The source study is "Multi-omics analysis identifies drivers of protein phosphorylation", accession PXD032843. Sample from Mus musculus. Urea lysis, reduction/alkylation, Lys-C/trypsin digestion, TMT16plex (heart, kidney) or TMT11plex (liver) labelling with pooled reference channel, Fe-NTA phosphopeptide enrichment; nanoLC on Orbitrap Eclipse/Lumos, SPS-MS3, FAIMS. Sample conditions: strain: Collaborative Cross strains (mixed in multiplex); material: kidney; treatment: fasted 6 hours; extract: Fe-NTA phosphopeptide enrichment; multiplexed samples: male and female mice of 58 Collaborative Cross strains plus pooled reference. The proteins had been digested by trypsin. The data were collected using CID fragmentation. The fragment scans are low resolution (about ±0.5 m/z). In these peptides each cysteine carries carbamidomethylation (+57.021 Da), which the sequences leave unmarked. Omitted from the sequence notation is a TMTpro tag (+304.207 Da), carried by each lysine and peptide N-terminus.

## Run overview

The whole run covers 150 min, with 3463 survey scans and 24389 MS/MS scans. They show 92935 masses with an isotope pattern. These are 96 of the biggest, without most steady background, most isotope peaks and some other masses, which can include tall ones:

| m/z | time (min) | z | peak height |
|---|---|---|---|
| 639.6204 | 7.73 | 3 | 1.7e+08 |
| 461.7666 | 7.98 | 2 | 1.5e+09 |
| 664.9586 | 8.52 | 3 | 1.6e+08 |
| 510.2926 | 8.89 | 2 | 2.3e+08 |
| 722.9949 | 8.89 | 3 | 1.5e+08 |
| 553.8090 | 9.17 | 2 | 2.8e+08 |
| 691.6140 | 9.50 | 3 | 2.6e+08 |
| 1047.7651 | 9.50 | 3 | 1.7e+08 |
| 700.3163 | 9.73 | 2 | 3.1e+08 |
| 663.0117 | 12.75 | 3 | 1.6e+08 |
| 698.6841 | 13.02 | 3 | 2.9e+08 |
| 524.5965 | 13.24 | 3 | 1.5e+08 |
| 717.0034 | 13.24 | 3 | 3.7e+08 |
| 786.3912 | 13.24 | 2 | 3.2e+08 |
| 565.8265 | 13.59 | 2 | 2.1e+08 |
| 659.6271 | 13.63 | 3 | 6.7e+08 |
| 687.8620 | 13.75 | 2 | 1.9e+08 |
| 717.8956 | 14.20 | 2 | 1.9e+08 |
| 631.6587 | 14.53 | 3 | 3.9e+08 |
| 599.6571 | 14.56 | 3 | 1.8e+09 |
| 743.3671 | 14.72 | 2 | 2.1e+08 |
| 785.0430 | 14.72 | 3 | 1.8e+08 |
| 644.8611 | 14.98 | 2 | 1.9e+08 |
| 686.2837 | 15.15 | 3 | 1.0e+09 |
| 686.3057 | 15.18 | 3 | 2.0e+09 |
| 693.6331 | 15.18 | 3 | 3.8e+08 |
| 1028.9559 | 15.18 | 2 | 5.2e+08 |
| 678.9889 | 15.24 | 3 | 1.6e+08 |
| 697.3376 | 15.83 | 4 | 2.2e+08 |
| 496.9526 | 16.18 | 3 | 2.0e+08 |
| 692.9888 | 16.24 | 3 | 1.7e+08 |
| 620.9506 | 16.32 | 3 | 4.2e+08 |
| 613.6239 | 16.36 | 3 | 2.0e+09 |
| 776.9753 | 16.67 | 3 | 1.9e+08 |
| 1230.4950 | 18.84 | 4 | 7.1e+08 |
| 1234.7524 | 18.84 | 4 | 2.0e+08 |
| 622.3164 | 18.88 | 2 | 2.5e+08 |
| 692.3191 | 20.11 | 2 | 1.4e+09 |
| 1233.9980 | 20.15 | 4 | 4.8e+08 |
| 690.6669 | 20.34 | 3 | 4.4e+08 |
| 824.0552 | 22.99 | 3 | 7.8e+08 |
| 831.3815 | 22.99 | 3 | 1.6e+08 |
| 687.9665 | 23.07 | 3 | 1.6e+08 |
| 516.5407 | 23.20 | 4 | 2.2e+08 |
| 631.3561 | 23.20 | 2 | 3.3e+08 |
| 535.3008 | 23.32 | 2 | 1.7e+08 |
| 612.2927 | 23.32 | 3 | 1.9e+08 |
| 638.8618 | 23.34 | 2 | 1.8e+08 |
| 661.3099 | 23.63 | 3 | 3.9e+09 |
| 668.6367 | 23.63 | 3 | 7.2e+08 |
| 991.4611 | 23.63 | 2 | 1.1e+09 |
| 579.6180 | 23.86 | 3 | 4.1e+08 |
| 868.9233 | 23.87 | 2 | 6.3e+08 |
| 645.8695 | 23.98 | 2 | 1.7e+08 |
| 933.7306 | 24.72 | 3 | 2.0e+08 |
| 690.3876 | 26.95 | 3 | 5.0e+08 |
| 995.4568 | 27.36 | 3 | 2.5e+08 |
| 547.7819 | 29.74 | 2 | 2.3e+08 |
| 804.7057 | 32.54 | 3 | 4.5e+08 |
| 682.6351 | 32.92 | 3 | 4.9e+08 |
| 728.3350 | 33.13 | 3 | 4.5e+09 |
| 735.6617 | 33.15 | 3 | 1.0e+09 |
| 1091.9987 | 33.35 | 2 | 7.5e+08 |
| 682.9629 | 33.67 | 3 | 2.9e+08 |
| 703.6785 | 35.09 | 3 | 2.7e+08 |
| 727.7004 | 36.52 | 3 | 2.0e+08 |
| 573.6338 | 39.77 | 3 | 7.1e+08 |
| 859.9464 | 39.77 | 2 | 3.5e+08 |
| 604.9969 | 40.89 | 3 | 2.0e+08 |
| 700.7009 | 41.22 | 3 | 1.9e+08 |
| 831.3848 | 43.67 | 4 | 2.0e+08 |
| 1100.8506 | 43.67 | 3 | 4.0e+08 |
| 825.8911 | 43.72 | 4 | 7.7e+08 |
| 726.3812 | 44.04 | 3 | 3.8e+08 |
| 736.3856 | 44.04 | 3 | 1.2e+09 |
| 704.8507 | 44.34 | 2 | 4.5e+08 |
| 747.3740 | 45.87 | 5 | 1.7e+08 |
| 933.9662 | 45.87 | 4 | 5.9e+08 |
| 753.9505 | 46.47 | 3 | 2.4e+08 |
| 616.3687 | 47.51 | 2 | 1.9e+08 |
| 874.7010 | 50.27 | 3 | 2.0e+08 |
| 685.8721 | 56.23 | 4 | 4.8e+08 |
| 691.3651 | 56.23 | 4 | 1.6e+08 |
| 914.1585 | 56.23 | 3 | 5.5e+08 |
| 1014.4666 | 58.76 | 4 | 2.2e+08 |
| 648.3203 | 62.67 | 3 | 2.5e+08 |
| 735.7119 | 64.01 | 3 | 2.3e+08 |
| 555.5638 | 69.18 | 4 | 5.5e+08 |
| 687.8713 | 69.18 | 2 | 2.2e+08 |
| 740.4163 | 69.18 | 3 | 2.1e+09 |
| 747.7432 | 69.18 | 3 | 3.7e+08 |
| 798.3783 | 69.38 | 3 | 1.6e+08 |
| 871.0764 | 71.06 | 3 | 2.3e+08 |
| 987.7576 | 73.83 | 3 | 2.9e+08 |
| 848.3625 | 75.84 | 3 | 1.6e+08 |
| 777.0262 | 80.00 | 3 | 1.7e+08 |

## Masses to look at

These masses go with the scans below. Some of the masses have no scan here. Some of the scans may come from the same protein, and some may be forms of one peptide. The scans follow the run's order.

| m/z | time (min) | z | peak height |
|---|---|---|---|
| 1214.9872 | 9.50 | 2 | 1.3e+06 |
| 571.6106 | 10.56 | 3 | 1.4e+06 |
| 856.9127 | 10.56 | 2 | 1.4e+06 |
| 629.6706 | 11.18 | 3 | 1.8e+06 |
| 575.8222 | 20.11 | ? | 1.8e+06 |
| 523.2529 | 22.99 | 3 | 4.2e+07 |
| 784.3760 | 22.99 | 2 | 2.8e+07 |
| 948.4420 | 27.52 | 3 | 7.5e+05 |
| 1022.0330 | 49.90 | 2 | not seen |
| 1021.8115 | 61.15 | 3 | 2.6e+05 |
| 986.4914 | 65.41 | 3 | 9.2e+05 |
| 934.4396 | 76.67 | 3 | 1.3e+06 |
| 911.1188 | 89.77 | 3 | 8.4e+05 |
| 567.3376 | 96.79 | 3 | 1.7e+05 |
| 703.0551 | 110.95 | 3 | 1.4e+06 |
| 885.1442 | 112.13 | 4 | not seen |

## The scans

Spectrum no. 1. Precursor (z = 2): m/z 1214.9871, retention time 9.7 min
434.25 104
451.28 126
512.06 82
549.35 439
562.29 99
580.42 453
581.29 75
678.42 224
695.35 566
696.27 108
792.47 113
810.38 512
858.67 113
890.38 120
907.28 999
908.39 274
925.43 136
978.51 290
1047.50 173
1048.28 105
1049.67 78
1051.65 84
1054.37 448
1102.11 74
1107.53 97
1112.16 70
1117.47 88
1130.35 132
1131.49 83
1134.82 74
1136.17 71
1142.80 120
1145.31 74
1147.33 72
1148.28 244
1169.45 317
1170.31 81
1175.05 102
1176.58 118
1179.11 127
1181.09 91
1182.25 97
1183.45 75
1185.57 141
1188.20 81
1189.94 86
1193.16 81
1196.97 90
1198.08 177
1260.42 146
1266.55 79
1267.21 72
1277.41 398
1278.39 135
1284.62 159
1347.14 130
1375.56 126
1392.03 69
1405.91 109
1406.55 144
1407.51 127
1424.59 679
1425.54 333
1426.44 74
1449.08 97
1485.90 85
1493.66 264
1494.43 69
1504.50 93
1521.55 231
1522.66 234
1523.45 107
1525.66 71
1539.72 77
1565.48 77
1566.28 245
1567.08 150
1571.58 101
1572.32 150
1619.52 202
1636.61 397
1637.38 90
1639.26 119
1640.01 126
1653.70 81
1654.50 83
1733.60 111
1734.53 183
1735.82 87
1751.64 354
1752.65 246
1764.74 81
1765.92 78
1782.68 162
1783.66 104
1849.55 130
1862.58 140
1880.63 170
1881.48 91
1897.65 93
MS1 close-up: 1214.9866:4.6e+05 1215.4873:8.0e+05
Peak annotations: {"907.28": "b(5)", "1424.59": "y(10)-H3PO4", "695.35": "y(3)", "810.38": "y(4)", "580.42": "y(2)", "1054.37": "y(6)", "549.35": "b(2)", "1277.41": "b(9)-H3PO4", "1636.61": "b(12)-H3PO4", "1751.64": "y(12)", "1425.54": "y(10)-H3PO4 iso1", "1169.45": "y(7)", "978.51": "b(6)", "908.39": "b(5) iso1", "1752.65": "y(12) iso1", "1521.55": "b(11)-H3PO4", "678.42": "b(3) or y(3)-NH3", "1619.52": "b(11)", "1734.53": "b(12)", "1047.50": "b(7)-H3PO4", "1880.63": "y(13) or b(14)-H3PO4", "1782.68": "y(13)-H3PO4", "1284.62": "y(8)", "1260.42": "b(8)", "1406.55": "b(10)-H3PO4", "1862.58": "y(13)-H2O", "925.43": "y(5)", "1278.39": "b(9)-H3PO4 iso1", "1849.55": "b(13)", "1407.51": "b(10)-H3PO4 iso1", "451.28": "y(1)", "1375.56": "b(9)", "890.38": "b(5)-NH3", "792.47": "b(4) or y(4)-H2O", "1733.60": "y(12)-H2O", "696.27": "y(3) iso1", "1783.66": "y(13)-H3PO4 iso1", "434.25": "b(1)", "562.29": "y(2)-H2O", "1504.50": "b(10)", "1897.65": "y(14)-H3PO4", "1654.50": "y(12)-H3PO4 iso1", "1170.31": "y(7) iso1", "1653.70": "y(12)-H3PO4", "1266.55": "y(8)-H2O", "1539.72": "y(11)-H3PO4", "581.29": "y(2) iso1", "1145.31": "b(7)"}
Top candidate: EDENDAS[Phospho]DDEDDDEK [near certain]
From: PAX3- and PAX7-binding protein 1 (Paxbp1, P58501)

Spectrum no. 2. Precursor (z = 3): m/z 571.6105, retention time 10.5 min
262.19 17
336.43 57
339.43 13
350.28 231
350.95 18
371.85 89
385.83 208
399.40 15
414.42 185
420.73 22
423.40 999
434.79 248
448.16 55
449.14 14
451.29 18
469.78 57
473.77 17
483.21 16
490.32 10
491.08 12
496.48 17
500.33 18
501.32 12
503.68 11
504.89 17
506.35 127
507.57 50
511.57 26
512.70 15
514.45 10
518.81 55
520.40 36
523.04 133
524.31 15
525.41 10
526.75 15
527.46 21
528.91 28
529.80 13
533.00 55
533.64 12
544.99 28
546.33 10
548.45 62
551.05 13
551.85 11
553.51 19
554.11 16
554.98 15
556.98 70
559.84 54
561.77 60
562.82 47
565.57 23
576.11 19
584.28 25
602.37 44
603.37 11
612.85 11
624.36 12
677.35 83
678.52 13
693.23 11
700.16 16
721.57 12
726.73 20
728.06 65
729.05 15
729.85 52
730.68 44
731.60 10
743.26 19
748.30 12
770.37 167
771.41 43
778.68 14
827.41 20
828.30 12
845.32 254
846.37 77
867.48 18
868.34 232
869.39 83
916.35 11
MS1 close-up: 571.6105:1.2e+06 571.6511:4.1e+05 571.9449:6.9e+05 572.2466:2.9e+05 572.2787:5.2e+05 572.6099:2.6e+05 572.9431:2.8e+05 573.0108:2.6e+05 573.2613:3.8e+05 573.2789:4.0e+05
Peak annotations: {"423.40": "y(8)++", "845.32": "y(8)", "868.34": "b(5)", "350.28": "b(4)-H3PO4++", "385.83": "b(5)-H3PO4++", "770.37": "b(5)-H3PO4", "869.39": "b(5) iso1", "677.35": "y(6) or b(11)-H3PO4++", "846.37": "y(8) iso1", "469.78": "b(7)-H3PO4++", "448.16": "y(4)", "518.81": "b(7)++", "602.37": "b(3)-H3PO4", "771.41": "b(5)-H3PO4 iso1", "520.40": "b(8)-H3PO4++", "584.28": "b(9)-H3PO4++", "449.14": "y(4) iso1", "603.37": "b(3)-H3PO4 iso1"}
Top candidate: EVS[Phospho]PAPATQGESR [near certain]
From: PHD and RING finger domain-containing protein 1 (Phrf1, A6H619)

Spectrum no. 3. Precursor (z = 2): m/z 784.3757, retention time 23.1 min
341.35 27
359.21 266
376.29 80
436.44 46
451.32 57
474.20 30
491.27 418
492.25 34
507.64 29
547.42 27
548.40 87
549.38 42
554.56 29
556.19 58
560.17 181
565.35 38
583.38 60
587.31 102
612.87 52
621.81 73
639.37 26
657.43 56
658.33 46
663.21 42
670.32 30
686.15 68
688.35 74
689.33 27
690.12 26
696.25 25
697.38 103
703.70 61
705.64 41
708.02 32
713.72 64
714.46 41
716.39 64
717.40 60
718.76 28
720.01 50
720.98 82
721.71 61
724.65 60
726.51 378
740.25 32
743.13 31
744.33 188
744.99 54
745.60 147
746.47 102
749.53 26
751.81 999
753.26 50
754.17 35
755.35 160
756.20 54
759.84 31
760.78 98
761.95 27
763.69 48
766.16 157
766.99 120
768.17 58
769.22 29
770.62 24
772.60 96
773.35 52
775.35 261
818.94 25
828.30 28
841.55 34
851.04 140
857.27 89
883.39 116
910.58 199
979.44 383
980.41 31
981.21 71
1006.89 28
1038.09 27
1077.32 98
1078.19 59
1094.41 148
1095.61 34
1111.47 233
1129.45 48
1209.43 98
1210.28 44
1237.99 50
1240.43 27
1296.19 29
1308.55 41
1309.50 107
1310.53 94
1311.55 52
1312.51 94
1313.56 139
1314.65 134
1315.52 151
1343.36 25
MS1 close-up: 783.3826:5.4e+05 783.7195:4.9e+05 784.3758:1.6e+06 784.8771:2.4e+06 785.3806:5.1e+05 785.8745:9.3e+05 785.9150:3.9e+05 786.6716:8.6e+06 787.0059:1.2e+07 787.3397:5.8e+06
Peak annotations: {"491.27": "b(2)", "979.44": "y(9)-H3PO4", "359.21": "y(3)", "775.35": "precursor-H2O++", "1111.47": "b(8)-H3PO4", "910.58": "y(8)", "560.17": "b(3)-H3PO4", "755.35": "y(7)-H2O", "1094.41": "b(7)", "883.39": "b(6)-H3PO4", "697.38": "b(4)-H3PO4 or b(10)++", "587.31": "y(5)", "1077.32": "y(9)", "1209.43": "b(8)", "376.29": "b(1)", "716.39": "y(6)", "1078.19": "y(9) iso1", "756.20": "y(7)-H2O iso1", "1210.28": "b(8) iso1", "492.25": "b(2) iso1", "980.41": "y(9)-H3PO4 iso1", "474.20": "y(4)"}
Top candidate: ADS[Phospho]HGELDLAR [near certain]
From: Acyl-coenzyme A thioesterase 1 (Acot1, O55137) (or a close relative)

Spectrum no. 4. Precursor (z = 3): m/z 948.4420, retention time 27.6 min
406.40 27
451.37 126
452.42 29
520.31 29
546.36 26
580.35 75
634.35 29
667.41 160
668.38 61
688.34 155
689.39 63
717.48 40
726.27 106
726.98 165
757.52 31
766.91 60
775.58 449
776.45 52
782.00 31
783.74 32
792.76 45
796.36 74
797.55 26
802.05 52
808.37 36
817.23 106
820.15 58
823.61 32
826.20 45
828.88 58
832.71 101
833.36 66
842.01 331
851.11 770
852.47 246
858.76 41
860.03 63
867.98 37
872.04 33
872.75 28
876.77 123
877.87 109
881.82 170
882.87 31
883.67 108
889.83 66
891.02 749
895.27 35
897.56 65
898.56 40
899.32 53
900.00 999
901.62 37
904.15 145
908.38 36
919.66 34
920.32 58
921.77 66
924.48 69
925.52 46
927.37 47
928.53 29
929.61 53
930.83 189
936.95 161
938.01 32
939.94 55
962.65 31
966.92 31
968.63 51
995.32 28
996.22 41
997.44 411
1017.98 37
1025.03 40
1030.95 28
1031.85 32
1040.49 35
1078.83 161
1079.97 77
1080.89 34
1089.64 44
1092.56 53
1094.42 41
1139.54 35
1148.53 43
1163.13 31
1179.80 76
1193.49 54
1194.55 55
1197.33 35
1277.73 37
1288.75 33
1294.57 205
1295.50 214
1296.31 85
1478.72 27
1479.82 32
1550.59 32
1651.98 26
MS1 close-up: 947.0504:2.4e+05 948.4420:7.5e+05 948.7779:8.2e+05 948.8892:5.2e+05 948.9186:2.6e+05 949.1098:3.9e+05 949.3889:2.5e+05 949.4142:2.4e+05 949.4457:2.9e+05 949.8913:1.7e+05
Peak annotations: {"775.58": "y(11)++", "1294.57": "b(11)", "726.98": "y(10)++", "1078.83": "y(17)++", "667.41": "y(3)", "688.34": "b(5)", "451.37": "y(1)", "876.77": "y(13)++", "726.27": "y(11)-H3PO4++", "832.71": "y(12)++", "580.35": "y(2)", "796.36": "y(4)", "897.56": "y(5)", "689.39": "b(5) iso1", "668.38": "y(3) iso1", "1193.49": "y(7)", "1092.56": "b(9)", "898.56": "y(5) iso1", "908.38": "b(7)", "520.31": "b(3)", "452.42": "y(1) iso1", "1478.72": "b(13)", "797.55": "y(4) iso1"}
Top candidate: TGGPAYGPSSDPSTAS[Phospho]ETESEK [very likely]; or TGGPAYGPSSDPST[Phospho]ASETESEK [long shot]
Same sequence; the site is what is uncertain.
From: FMR1 autosomal homolog 2 (Fxr2, A0A991EKZ2)

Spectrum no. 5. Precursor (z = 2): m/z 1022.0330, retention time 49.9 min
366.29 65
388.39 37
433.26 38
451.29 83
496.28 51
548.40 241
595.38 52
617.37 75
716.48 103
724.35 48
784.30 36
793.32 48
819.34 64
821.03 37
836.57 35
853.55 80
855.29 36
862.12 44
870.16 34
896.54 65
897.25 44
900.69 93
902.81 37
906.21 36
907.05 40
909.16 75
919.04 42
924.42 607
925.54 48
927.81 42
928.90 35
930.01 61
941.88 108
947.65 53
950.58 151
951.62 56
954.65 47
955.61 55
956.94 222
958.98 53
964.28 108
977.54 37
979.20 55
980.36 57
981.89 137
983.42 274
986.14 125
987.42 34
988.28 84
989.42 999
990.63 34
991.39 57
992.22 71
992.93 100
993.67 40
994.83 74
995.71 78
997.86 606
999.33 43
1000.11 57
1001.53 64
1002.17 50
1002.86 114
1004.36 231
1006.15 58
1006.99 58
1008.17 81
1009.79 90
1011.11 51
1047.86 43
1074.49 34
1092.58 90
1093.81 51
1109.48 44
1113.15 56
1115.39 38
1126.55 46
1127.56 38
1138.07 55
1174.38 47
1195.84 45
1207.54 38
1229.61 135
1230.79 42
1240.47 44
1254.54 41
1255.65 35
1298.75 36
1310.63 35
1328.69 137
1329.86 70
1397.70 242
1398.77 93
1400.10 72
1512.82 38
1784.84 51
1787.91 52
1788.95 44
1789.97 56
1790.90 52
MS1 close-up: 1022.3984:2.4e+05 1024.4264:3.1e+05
Peak annotations: {"1397.70": "b(10)-H3PO4", "548.40": "y(2)", "1328.69": "b(9)", "1229.61": "b(8)", "716.48": "y(4)-H3PO4", "1398.77": "b(10)-H3PO4 iso1", "1092.58": "b(7)", "451.29": "y(1)", "853.55": "y(5)-H3PO4", "617.37": "y(3)-H3PO4", "1329.86": "b(9) iso1", "1126.55": "y(7)-H3PO4", "1230.79": "b(8) iso1", "1207.54": "y(7)-NH3", "1127.56": "y(7)-H3PO4 iso1", "1512.82": "y(11)-H3PO4", "1310.63": "b(9)-H2O", "1074.49": "b(7)-H2O"}
Top candidate: QLGSECLHVS[Phospho]PK [very likely]
From: Acyl-coenzyme A thioesterase 1 (Acot1, O55137)

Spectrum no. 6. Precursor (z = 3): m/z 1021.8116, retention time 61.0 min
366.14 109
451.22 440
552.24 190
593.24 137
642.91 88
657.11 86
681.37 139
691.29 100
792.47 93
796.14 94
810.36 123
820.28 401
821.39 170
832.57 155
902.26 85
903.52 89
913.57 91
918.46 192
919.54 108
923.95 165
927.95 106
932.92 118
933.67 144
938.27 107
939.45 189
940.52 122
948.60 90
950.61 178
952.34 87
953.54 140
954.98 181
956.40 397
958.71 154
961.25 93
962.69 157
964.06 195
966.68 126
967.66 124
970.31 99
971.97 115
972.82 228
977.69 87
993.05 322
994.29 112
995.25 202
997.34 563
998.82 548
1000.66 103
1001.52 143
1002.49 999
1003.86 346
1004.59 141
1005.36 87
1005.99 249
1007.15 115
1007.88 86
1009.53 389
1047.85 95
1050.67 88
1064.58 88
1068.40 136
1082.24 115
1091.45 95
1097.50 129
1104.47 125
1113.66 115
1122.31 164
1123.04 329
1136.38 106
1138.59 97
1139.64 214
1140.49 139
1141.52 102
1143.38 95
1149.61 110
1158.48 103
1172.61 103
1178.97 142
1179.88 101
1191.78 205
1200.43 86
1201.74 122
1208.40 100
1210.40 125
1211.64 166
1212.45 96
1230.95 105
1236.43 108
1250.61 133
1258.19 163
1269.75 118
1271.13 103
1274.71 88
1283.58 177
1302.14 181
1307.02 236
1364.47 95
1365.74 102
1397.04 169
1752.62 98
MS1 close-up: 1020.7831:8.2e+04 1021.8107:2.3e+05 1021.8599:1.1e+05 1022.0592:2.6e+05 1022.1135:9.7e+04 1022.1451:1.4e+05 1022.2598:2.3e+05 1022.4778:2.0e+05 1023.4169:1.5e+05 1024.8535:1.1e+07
Peak annotations: {"998.82": "b(17)++", "451.22": "y(1)", "820.28": "b(5)", "1307.02": "b(22)++", "918.46": "b(15)-H2O++", "552.24": "y(2)", "939.45": "y(5)", "821.39": "b(5) iso1", "1258.19": "b(22)-H3PO4++", "681.37": "y(3)", "1068.40": "y(6)", "1210.40": "y(8)", "810.36": "y(4)", "940.52": "y(5) iso1", "932.92": "y(15)++", "691.29": "b(4)", "1752.62": "b(14)"}
Top candidate: AADEEPDS[Phospho]PSGALQTAAEEEETK [very likely]; or AADEEPDSPS[Phospho]GALQTAAEEEETK [long shot]; or AADEEPDSPSGALQT[Phospho]AAEEEETK [long shot]
Same sequence; the site is what is uncertain.
From: Probable ATP-dependent RNA helicase DDX47 (Ddx47, Q9CWX9)

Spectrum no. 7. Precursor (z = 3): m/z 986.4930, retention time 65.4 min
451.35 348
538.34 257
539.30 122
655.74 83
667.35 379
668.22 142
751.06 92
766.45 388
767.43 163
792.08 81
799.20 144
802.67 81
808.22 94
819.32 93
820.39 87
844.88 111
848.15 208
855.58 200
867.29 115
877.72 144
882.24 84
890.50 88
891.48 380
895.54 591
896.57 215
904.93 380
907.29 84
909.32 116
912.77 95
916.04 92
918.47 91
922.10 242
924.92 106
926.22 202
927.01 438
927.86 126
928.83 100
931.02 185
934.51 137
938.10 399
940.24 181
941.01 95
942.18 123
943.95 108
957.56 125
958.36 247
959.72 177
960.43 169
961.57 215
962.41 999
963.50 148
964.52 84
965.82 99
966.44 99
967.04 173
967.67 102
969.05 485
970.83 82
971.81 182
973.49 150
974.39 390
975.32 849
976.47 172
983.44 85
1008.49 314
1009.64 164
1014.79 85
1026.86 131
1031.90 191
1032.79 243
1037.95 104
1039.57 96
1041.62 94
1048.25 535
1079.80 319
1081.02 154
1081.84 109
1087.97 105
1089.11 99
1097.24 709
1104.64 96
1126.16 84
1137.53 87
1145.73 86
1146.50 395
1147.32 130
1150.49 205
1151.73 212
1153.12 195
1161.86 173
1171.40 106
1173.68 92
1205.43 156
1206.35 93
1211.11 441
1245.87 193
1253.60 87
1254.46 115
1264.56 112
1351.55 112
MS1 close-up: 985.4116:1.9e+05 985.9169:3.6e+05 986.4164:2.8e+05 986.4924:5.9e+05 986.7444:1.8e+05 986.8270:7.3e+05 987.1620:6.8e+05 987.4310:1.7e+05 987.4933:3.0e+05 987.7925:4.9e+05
Peak annotations: {"975.32": "b(16)++", "1097.24": "b(19)-H3PO4++", "895.54": "y(5)", "1146.50": "b(19)++", "974.39": "b(7)-H3PO4", "766.45": "y(4)", "667.35": "y(3)", "451.35": "y(1)", "1079.80": "y(7)", "1008.49": "y(6)", "538.34": "y(2)", "896.57": "y(5) iso1", "848.15": "b(13)++", "855.58": "b(14)-H3PO4++", "1031.90": "b(17)++", "1009.64": "y(6) iso1", "767.43": "y(4) iso1", "668.22": "y(3) iso1", "539.30": "y(2) iso1"}
Top candidate: EESTGPS[Phospho]PTHTGELAAIEVESK [toss-up]; or EESTGPSPT[Phospho]HTGELAAIEVESK [long shot]; or EES[Phospho]TGPSPTHTGELAAIEVESK [long shot]; or EESTGPSPTHT[Phospho]GELAAIEVESK [long shot]
Same sequence; the site is what is uncertain.
From: Sorting nexin-15 (Snx15, Q91WE1)

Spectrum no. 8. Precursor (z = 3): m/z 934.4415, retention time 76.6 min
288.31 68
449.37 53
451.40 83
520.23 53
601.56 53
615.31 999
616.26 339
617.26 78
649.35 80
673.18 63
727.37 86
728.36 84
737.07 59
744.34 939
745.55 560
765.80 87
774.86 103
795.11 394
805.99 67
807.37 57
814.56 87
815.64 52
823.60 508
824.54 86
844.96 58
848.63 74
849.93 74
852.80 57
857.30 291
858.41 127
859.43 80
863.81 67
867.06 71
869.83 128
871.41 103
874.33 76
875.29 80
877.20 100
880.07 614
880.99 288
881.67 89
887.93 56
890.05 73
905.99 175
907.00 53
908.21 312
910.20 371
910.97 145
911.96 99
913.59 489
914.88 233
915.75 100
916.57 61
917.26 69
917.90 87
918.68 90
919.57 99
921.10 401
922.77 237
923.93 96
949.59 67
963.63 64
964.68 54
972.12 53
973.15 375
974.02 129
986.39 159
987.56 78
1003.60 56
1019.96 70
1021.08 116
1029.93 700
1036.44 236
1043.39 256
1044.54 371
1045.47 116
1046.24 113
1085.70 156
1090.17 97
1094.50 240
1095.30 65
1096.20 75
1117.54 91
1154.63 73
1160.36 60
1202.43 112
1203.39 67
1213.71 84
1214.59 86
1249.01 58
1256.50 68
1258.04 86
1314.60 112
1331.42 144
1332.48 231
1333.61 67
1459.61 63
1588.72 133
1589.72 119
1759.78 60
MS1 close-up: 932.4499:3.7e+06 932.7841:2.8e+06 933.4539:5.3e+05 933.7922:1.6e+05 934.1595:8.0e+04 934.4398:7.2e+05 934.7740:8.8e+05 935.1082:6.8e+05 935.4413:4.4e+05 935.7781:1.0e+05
Peak annotations: {"615.31": "y(5)", "744.34": "y(6)", "1029.93": "b(17)++", "880.07": "b(14)++", "823.60": "b(13)++", "795.11": "b(12)++", "973.15": "b(16)++", "616.26": "y(5) iso1", "908.21": "b(15)++", "857.30": "y(7)", "1043.39": "y(9)", "914.88": "y(16)++", "986.39": "y(8)", "1331.42": "b(10)", "1588.72": "b(12)", "858.41": "y(7) iso1", "1589.72": "b(12) iso1", "1202.43": "b(9)", "1258.04": "b(21)++", "1213.71": "y(11)", "649.35": "b(4)", "987.56": "y(8) iso1", "1203.39": "b(9) iso1", "1459.61": "b(11)", "807.37": "b(6)", "520.23": "b(3)"}
Top candidate: GSAEGTS[Phospho]DLEQEGLGEIEPTEIR [very likely]; or GSAEGT[Phospho]SDLEQEGLGEIEPTEIR [long shot]
Same sequence; the site is what is uncertain.
From: PHD and RING finger domain-containing protein 1 (Phrf1, A6H619)

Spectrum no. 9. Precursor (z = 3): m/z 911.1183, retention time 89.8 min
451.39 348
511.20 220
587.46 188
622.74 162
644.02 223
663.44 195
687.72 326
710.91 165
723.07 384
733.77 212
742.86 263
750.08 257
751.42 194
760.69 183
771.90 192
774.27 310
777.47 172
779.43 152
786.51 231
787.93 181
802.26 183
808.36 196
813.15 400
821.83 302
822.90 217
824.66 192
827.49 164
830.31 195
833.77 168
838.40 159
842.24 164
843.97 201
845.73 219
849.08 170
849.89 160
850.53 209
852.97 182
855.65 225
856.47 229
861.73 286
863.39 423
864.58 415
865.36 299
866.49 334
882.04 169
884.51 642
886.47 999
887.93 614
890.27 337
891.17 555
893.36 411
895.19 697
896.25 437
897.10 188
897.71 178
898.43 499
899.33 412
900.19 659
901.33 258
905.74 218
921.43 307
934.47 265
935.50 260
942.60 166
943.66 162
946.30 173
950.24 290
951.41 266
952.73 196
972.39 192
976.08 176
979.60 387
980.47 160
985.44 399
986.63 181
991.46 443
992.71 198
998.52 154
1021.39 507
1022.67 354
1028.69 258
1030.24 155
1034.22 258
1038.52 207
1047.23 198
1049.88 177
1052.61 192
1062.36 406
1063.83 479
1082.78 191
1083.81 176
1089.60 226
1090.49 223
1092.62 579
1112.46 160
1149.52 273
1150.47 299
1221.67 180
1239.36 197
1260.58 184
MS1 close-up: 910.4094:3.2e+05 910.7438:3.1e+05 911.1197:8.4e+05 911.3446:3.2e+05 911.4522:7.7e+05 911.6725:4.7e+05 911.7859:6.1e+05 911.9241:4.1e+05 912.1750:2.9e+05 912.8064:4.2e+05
Peak annotations: {"991.46": "y(9)", "863.39": "y(8)", "1062.36": "y(10)", "890.27": "b(5)", "687.72": "y(13)++", "921.43": "y(17)++", "821.83": "b(13)-H3PO4++", "1149.52": "y(11)", "742.86": "b(11)-H3PO4++ or y(14)-H2O++", "1028.69": "y(19)++", "786.51": "b(12)-H3PO4++", "644.02": "y(12)++", "1260.58": "b(9)-H3PO4"}
Top candidate: FGS[Phospho]LTLPEESHSAQGASVVFQR [very likely]; or FGSLT[Phospho]LPEESHSAQGASVVFQR [long shot]
Same sequence; the site is what is uncertain.
From: Regulator of microtubule dynamics protein 2 (Rmdn2, Q8BSE0)

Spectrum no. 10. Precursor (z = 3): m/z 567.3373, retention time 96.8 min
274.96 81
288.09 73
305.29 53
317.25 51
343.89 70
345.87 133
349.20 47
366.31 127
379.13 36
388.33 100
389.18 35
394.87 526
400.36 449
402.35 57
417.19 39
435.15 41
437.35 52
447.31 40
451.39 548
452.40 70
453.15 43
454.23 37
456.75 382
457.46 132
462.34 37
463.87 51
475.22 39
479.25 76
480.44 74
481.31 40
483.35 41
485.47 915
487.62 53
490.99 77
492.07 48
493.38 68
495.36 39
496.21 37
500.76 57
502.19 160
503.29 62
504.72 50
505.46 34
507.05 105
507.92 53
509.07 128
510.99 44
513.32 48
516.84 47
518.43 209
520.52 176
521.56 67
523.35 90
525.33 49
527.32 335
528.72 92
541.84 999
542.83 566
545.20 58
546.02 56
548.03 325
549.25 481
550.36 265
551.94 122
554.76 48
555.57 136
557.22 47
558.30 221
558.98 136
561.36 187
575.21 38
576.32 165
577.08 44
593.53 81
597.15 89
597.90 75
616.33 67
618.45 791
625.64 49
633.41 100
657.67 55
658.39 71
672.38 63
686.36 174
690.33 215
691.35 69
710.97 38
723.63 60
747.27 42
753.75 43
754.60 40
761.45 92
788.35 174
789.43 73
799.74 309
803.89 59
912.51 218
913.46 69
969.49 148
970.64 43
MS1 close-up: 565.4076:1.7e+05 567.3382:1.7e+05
Peak annotations: {"541.84": "b(9)++", "485.47": "b(8)++", "618.45": "y(2)", "451.39": "y(1) or y(5)++", "394.87": "y(4)++", "400.36": "b(6)++", "456.75": "b(7)++", "912.51": "b(7)", "690.33": "y(4)-H3PO4", "561.36": "precursor-H2O+++", "686.36": "b(5)", "788.35": "y(4)", "576.32": "b(10)-H3PO4++", "969.49": "b(8)", "345.87": "y(4)-H3PO4++", "366.31": "y(3)++", "633.41": "y(3)-H3PO4", "789.43": "y(4) iso1", "691.35": "y(4)-H3PO4 iso1", "913.46": "b(7) iso1", "970.64": "b(8) iso1"}
Top candidate: GPGIGLLGIS[Phospho]K [near certain]
From: Acyl-coenzyme A thioesterase 1 (Acot1, O55137) (or a close relative)

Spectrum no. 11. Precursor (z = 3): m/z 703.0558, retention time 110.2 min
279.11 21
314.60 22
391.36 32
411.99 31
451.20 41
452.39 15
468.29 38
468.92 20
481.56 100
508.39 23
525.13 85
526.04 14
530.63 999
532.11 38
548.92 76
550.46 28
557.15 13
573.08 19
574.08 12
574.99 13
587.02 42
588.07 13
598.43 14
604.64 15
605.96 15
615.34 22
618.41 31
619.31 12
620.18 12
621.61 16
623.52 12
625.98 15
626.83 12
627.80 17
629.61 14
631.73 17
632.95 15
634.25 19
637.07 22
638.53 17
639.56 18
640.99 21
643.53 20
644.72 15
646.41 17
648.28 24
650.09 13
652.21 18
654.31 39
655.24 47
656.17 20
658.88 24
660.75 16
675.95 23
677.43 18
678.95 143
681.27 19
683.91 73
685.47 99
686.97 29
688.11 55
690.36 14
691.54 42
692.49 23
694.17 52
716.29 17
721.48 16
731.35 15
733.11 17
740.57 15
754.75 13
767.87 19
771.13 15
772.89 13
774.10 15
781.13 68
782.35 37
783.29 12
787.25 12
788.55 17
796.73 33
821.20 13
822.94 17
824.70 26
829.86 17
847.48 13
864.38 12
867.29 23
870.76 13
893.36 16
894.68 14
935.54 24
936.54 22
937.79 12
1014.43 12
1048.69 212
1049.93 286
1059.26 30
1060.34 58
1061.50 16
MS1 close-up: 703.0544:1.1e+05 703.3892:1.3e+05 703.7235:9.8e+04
Peak annotations: {"530.63": "y(9)++", "1048.69": "b(7)", "481.56": "y(8)++", "525.13": "b(7)++", "781.13": "y(7)", "587.02": "y(5)", "1059.26": "y(9)", "935.54": "b(6)", "588.07": "y(5) iso1"}
Top candidate: ILPPPLIPT[Phospho]PPPDEAR [near certain]
From: Sorting nexin-15 (Snx15, Q91WE1)

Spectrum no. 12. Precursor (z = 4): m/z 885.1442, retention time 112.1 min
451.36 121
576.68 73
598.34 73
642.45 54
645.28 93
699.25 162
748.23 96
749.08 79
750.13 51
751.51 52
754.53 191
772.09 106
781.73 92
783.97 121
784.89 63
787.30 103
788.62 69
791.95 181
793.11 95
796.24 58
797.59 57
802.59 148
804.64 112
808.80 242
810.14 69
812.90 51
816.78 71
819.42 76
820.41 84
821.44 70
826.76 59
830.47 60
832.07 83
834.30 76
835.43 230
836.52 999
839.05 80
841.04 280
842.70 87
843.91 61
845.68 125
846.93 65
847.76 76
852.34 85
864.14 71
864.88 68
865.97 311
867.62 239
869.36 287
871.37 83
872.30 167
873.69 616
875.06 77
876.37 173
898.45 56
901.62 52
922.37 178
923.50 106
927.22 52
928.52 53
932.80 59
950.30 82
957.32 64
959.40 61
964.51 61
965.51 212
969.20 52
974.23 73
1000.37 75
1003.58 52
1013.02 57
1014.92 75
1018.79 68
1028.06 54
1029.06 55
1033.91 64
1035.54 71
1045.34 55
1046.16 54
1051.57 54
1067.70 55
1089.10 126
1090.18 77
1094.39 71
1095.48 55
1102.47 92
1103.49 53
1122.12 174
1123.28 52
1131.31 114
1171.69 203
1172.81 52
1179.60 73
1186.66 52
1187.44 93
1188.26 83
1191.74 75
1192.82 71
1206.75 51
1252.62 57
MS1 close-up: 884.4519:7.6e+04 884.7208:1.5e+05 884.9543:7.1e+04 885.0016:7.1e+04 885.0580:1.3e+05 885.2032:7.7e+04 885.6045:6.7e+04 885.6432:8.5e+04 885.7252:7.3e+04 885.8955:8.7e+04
Peak annotations: {"922.37": "y(7)", "923.50": "y(7) iso1", "645.28": "y(5)", "1035.54": "y(8)", "1252.62": "y(10)"}
Top candidate: MTEEEVEMLVAGHEDS[Phospho]NGCINYEELVR [very likely]; or MT[Phospho]EEEVEMLVAGHEDSNGCINYEELVR [long shot]
Same sequence; the site is what is uncertain.
From: Isoform Smooth muscle of Myosin light polypeptide 6 (Myl6, Q60605-2) (or a close relative)

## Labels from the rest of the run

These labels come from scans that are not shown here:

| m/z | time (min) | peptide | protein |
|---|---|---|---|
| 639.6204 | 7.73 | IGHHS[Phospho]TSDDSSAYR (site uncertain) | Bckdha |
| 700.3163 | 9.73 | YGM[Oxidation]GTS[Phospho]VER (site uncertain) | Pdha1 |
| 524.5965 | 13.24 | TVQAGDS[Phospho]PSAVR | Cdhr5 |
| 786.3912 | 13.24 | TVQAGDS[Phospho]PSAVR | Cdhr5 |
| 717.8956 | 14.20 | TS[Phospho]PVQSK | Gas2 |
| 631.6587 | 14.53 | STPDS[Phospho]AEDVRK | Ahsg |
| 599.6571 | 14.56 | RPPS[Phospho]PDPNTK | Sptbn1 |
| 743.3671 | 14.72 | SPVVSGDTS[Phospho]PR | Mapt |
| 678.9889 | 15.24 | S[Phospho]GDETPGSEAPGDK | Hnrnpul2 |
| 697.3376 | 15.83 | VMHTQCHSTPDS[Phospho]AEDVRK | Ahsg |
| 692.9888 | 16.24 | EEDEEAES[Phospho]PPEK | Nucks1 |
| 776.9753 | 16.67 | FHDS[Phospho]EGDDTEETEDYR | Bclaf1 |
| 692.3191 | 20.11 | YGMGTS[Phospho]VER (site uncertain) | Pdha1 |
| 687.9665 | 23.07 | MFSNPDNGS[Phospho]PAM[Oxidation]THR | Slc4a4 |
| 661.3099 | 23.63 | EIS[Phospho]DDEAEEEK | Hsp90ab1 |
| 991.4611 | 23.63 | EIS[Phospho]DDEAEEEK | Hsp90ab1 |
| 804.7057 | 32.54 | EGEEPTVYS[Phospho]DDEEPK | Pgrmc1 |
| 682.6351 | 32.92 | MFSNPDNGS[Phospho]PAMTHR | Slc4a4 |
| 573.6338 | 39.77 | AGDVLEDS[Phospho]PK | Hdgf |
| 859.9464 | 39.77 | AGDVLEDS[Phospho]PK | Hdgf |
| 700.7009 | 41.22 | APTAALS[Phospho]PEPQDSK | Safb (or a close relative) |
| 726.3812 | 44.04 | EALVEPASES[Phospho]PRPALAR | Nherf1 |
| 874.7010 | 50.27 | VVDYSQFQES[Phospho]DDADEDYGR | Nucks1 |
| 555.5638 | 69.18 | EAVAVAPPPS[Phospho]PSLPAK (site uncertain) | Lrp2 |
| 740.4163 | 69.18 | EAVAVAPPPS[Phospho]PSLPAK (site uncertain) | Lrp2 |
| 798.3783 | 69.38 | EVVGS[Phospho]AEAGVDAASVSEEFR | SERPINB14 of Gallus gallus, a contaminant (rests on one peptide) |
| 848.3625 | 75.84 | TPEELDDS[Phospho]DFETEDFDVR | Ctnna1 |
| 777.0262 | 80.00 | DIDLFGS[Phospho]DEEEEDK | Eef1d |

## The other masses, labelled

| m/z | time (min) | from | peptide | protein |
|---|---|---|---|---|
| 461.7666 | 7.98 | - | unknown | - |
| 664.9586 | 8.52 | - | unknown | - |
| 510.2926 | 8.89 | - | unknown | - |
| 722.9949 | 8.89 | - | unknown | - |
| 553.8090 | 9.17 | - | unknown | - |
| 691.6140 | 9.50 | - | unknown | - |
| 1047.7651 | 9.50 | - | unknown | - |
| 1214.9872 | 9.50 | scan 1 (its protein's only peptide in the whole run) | EDENDAS[Phospho]DDEDDDEK | Paxbp1 (rests on one peptide) |
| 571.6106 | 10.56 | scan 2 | EVS[Phospho]PAPATQGESR | Phrf1 |
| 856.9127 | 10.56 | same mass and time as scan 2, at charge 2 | EVS[Phospho]PAPATQGESR | Phrf1 |
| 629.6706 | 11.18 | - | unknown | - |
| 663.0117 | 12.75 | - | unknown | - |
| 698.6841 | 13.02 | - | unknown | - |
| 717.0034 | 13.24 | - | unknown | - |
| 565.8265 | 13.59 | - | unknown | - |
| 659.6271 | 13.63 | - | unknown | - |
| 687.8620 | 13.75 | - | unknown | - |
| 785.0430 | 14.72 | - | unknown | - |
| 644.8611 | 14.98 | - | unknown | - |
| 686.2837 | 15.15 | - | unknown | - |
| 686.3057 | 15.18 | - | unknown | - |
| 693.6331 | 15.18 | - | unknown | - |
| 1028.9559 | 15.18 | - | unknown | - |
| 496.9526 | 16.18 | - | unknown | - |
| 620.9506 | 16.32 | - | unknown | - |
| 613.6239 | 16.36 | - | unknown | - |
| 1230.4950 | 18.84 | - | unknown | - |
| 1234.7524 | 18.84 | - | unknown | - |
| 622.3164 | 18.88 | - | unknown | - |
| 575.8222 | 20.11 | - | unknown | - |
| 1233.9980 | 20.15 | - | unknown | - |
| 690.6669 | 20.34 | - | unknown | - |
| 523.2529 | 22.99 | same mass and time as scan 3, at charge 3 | ADS[Phospho]HGELDLAR | Acot1 (or a close relative) |
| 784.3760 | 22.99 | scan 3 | ADS[Phospho]HGELDLAR | Acot1 (or a close relative) |
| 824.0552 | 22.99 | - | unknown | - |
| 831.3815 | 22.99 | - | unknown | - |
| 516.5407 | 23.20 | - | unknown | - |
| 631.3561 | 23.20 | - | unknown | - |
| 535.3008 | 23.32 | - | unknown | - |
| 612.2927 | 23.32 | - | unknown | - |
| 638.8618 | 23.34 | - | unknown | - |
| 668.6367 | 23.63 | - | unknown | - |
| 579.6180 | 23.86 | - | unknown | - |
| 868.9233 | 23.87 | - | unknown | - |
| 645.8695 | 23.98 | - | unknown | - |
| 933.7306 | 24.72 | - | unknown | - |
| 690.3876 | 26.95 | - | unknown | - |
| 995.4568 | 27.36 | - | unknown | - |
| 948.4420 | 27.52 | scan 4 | TGGPAYGPSSDPSTAS[Phospho]ETESEK (site uncertain) | Fxr2 |
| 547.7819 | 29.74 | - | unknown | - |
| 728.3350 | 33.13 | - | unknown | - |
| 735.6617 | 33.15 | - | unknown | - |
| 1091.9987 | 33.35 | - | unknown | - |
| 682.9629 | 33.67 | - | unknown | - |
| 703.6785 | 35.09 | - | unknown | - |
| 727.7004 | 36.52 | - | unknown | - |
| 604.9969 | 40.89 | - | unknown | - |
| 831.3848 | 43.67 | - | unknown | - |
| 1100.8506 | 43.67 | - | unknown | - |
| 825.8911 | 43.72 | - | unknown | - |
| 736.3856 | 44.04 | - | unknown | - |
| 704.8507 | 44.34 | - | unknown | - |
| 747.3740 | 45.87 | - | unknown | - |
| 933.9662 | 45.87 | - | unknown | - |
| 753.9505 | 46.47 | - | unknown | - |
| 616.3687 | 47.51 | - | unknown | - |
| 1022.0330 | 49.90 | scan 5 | QLGSECLHVS[Phospho]PK | Acot1 |
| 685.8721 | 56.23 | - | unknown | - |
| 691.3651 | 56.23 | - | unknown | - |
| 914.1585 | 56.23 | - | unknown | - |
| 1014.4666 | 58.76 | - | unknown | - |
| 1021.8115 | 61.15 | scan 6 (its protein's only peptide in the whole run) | AADEEPDS[Phospho]PSGALQTAAEEEETK (site uncertain) | Ddx47 (rests on one peptide) |
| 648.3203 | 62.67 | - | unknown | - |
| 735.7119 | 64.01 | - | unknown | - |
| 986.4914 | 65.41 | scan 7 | EESTGPS[Phospho]PTHTGELAAIEVESK (site uncertain) | Snx15 |
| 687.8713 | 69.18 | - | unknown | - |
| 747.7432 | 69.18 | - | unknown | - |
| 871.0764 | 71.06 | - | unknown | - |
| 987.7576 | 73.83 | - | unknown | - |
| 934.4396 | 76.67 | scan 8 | GSAEGTS[Phospho]DLEQEGLGEIEPTEIR (site uncertain) | Phrf1 |
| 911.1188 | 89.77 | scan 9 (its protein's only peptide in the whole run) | FGS[Phospho]LTLPEESHSAQGASVVFQR (site uncertain) | Rmdn2 (rests on one peptide) |
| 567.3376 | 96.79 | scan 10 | GPGIGLLGIS[Phospho]K | Acot1 (or a close relative) |
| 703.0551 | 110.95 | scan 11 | ILPPPLIPT[Phospho]PPPDEAR | Snx15 |
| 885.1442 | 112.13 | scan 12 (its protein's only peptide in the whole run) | MTEEEVEMLVAGHEDS[Phospho]NGCINYEELVR (site uncertain) | Myl6 (or a close relative) (rests on one peptide) |

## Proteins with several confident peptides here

- Scans 2 and 8: 2 peptides of PHD and RING finger domain-containing protein 1 (Phrf1, A6H619). These scans cover residues 913-935 and 1199-1211 of its 1682 residues.
- Scans 3, 5 and 10: 3 peptides of Acyl-coenzyme A thioesterase 1 (Acot1, O55137). These scans cover residues 54-64, 223-233 and 407-418 of its 419 residues. 2 of the peptides could also come from a close relative.
- Scans 7 and 11: 2 peptides of Sorting nexin-15 (Snx15, Q91WE1). These scans cover residues 140-155 and 221-242 of its 337 residues.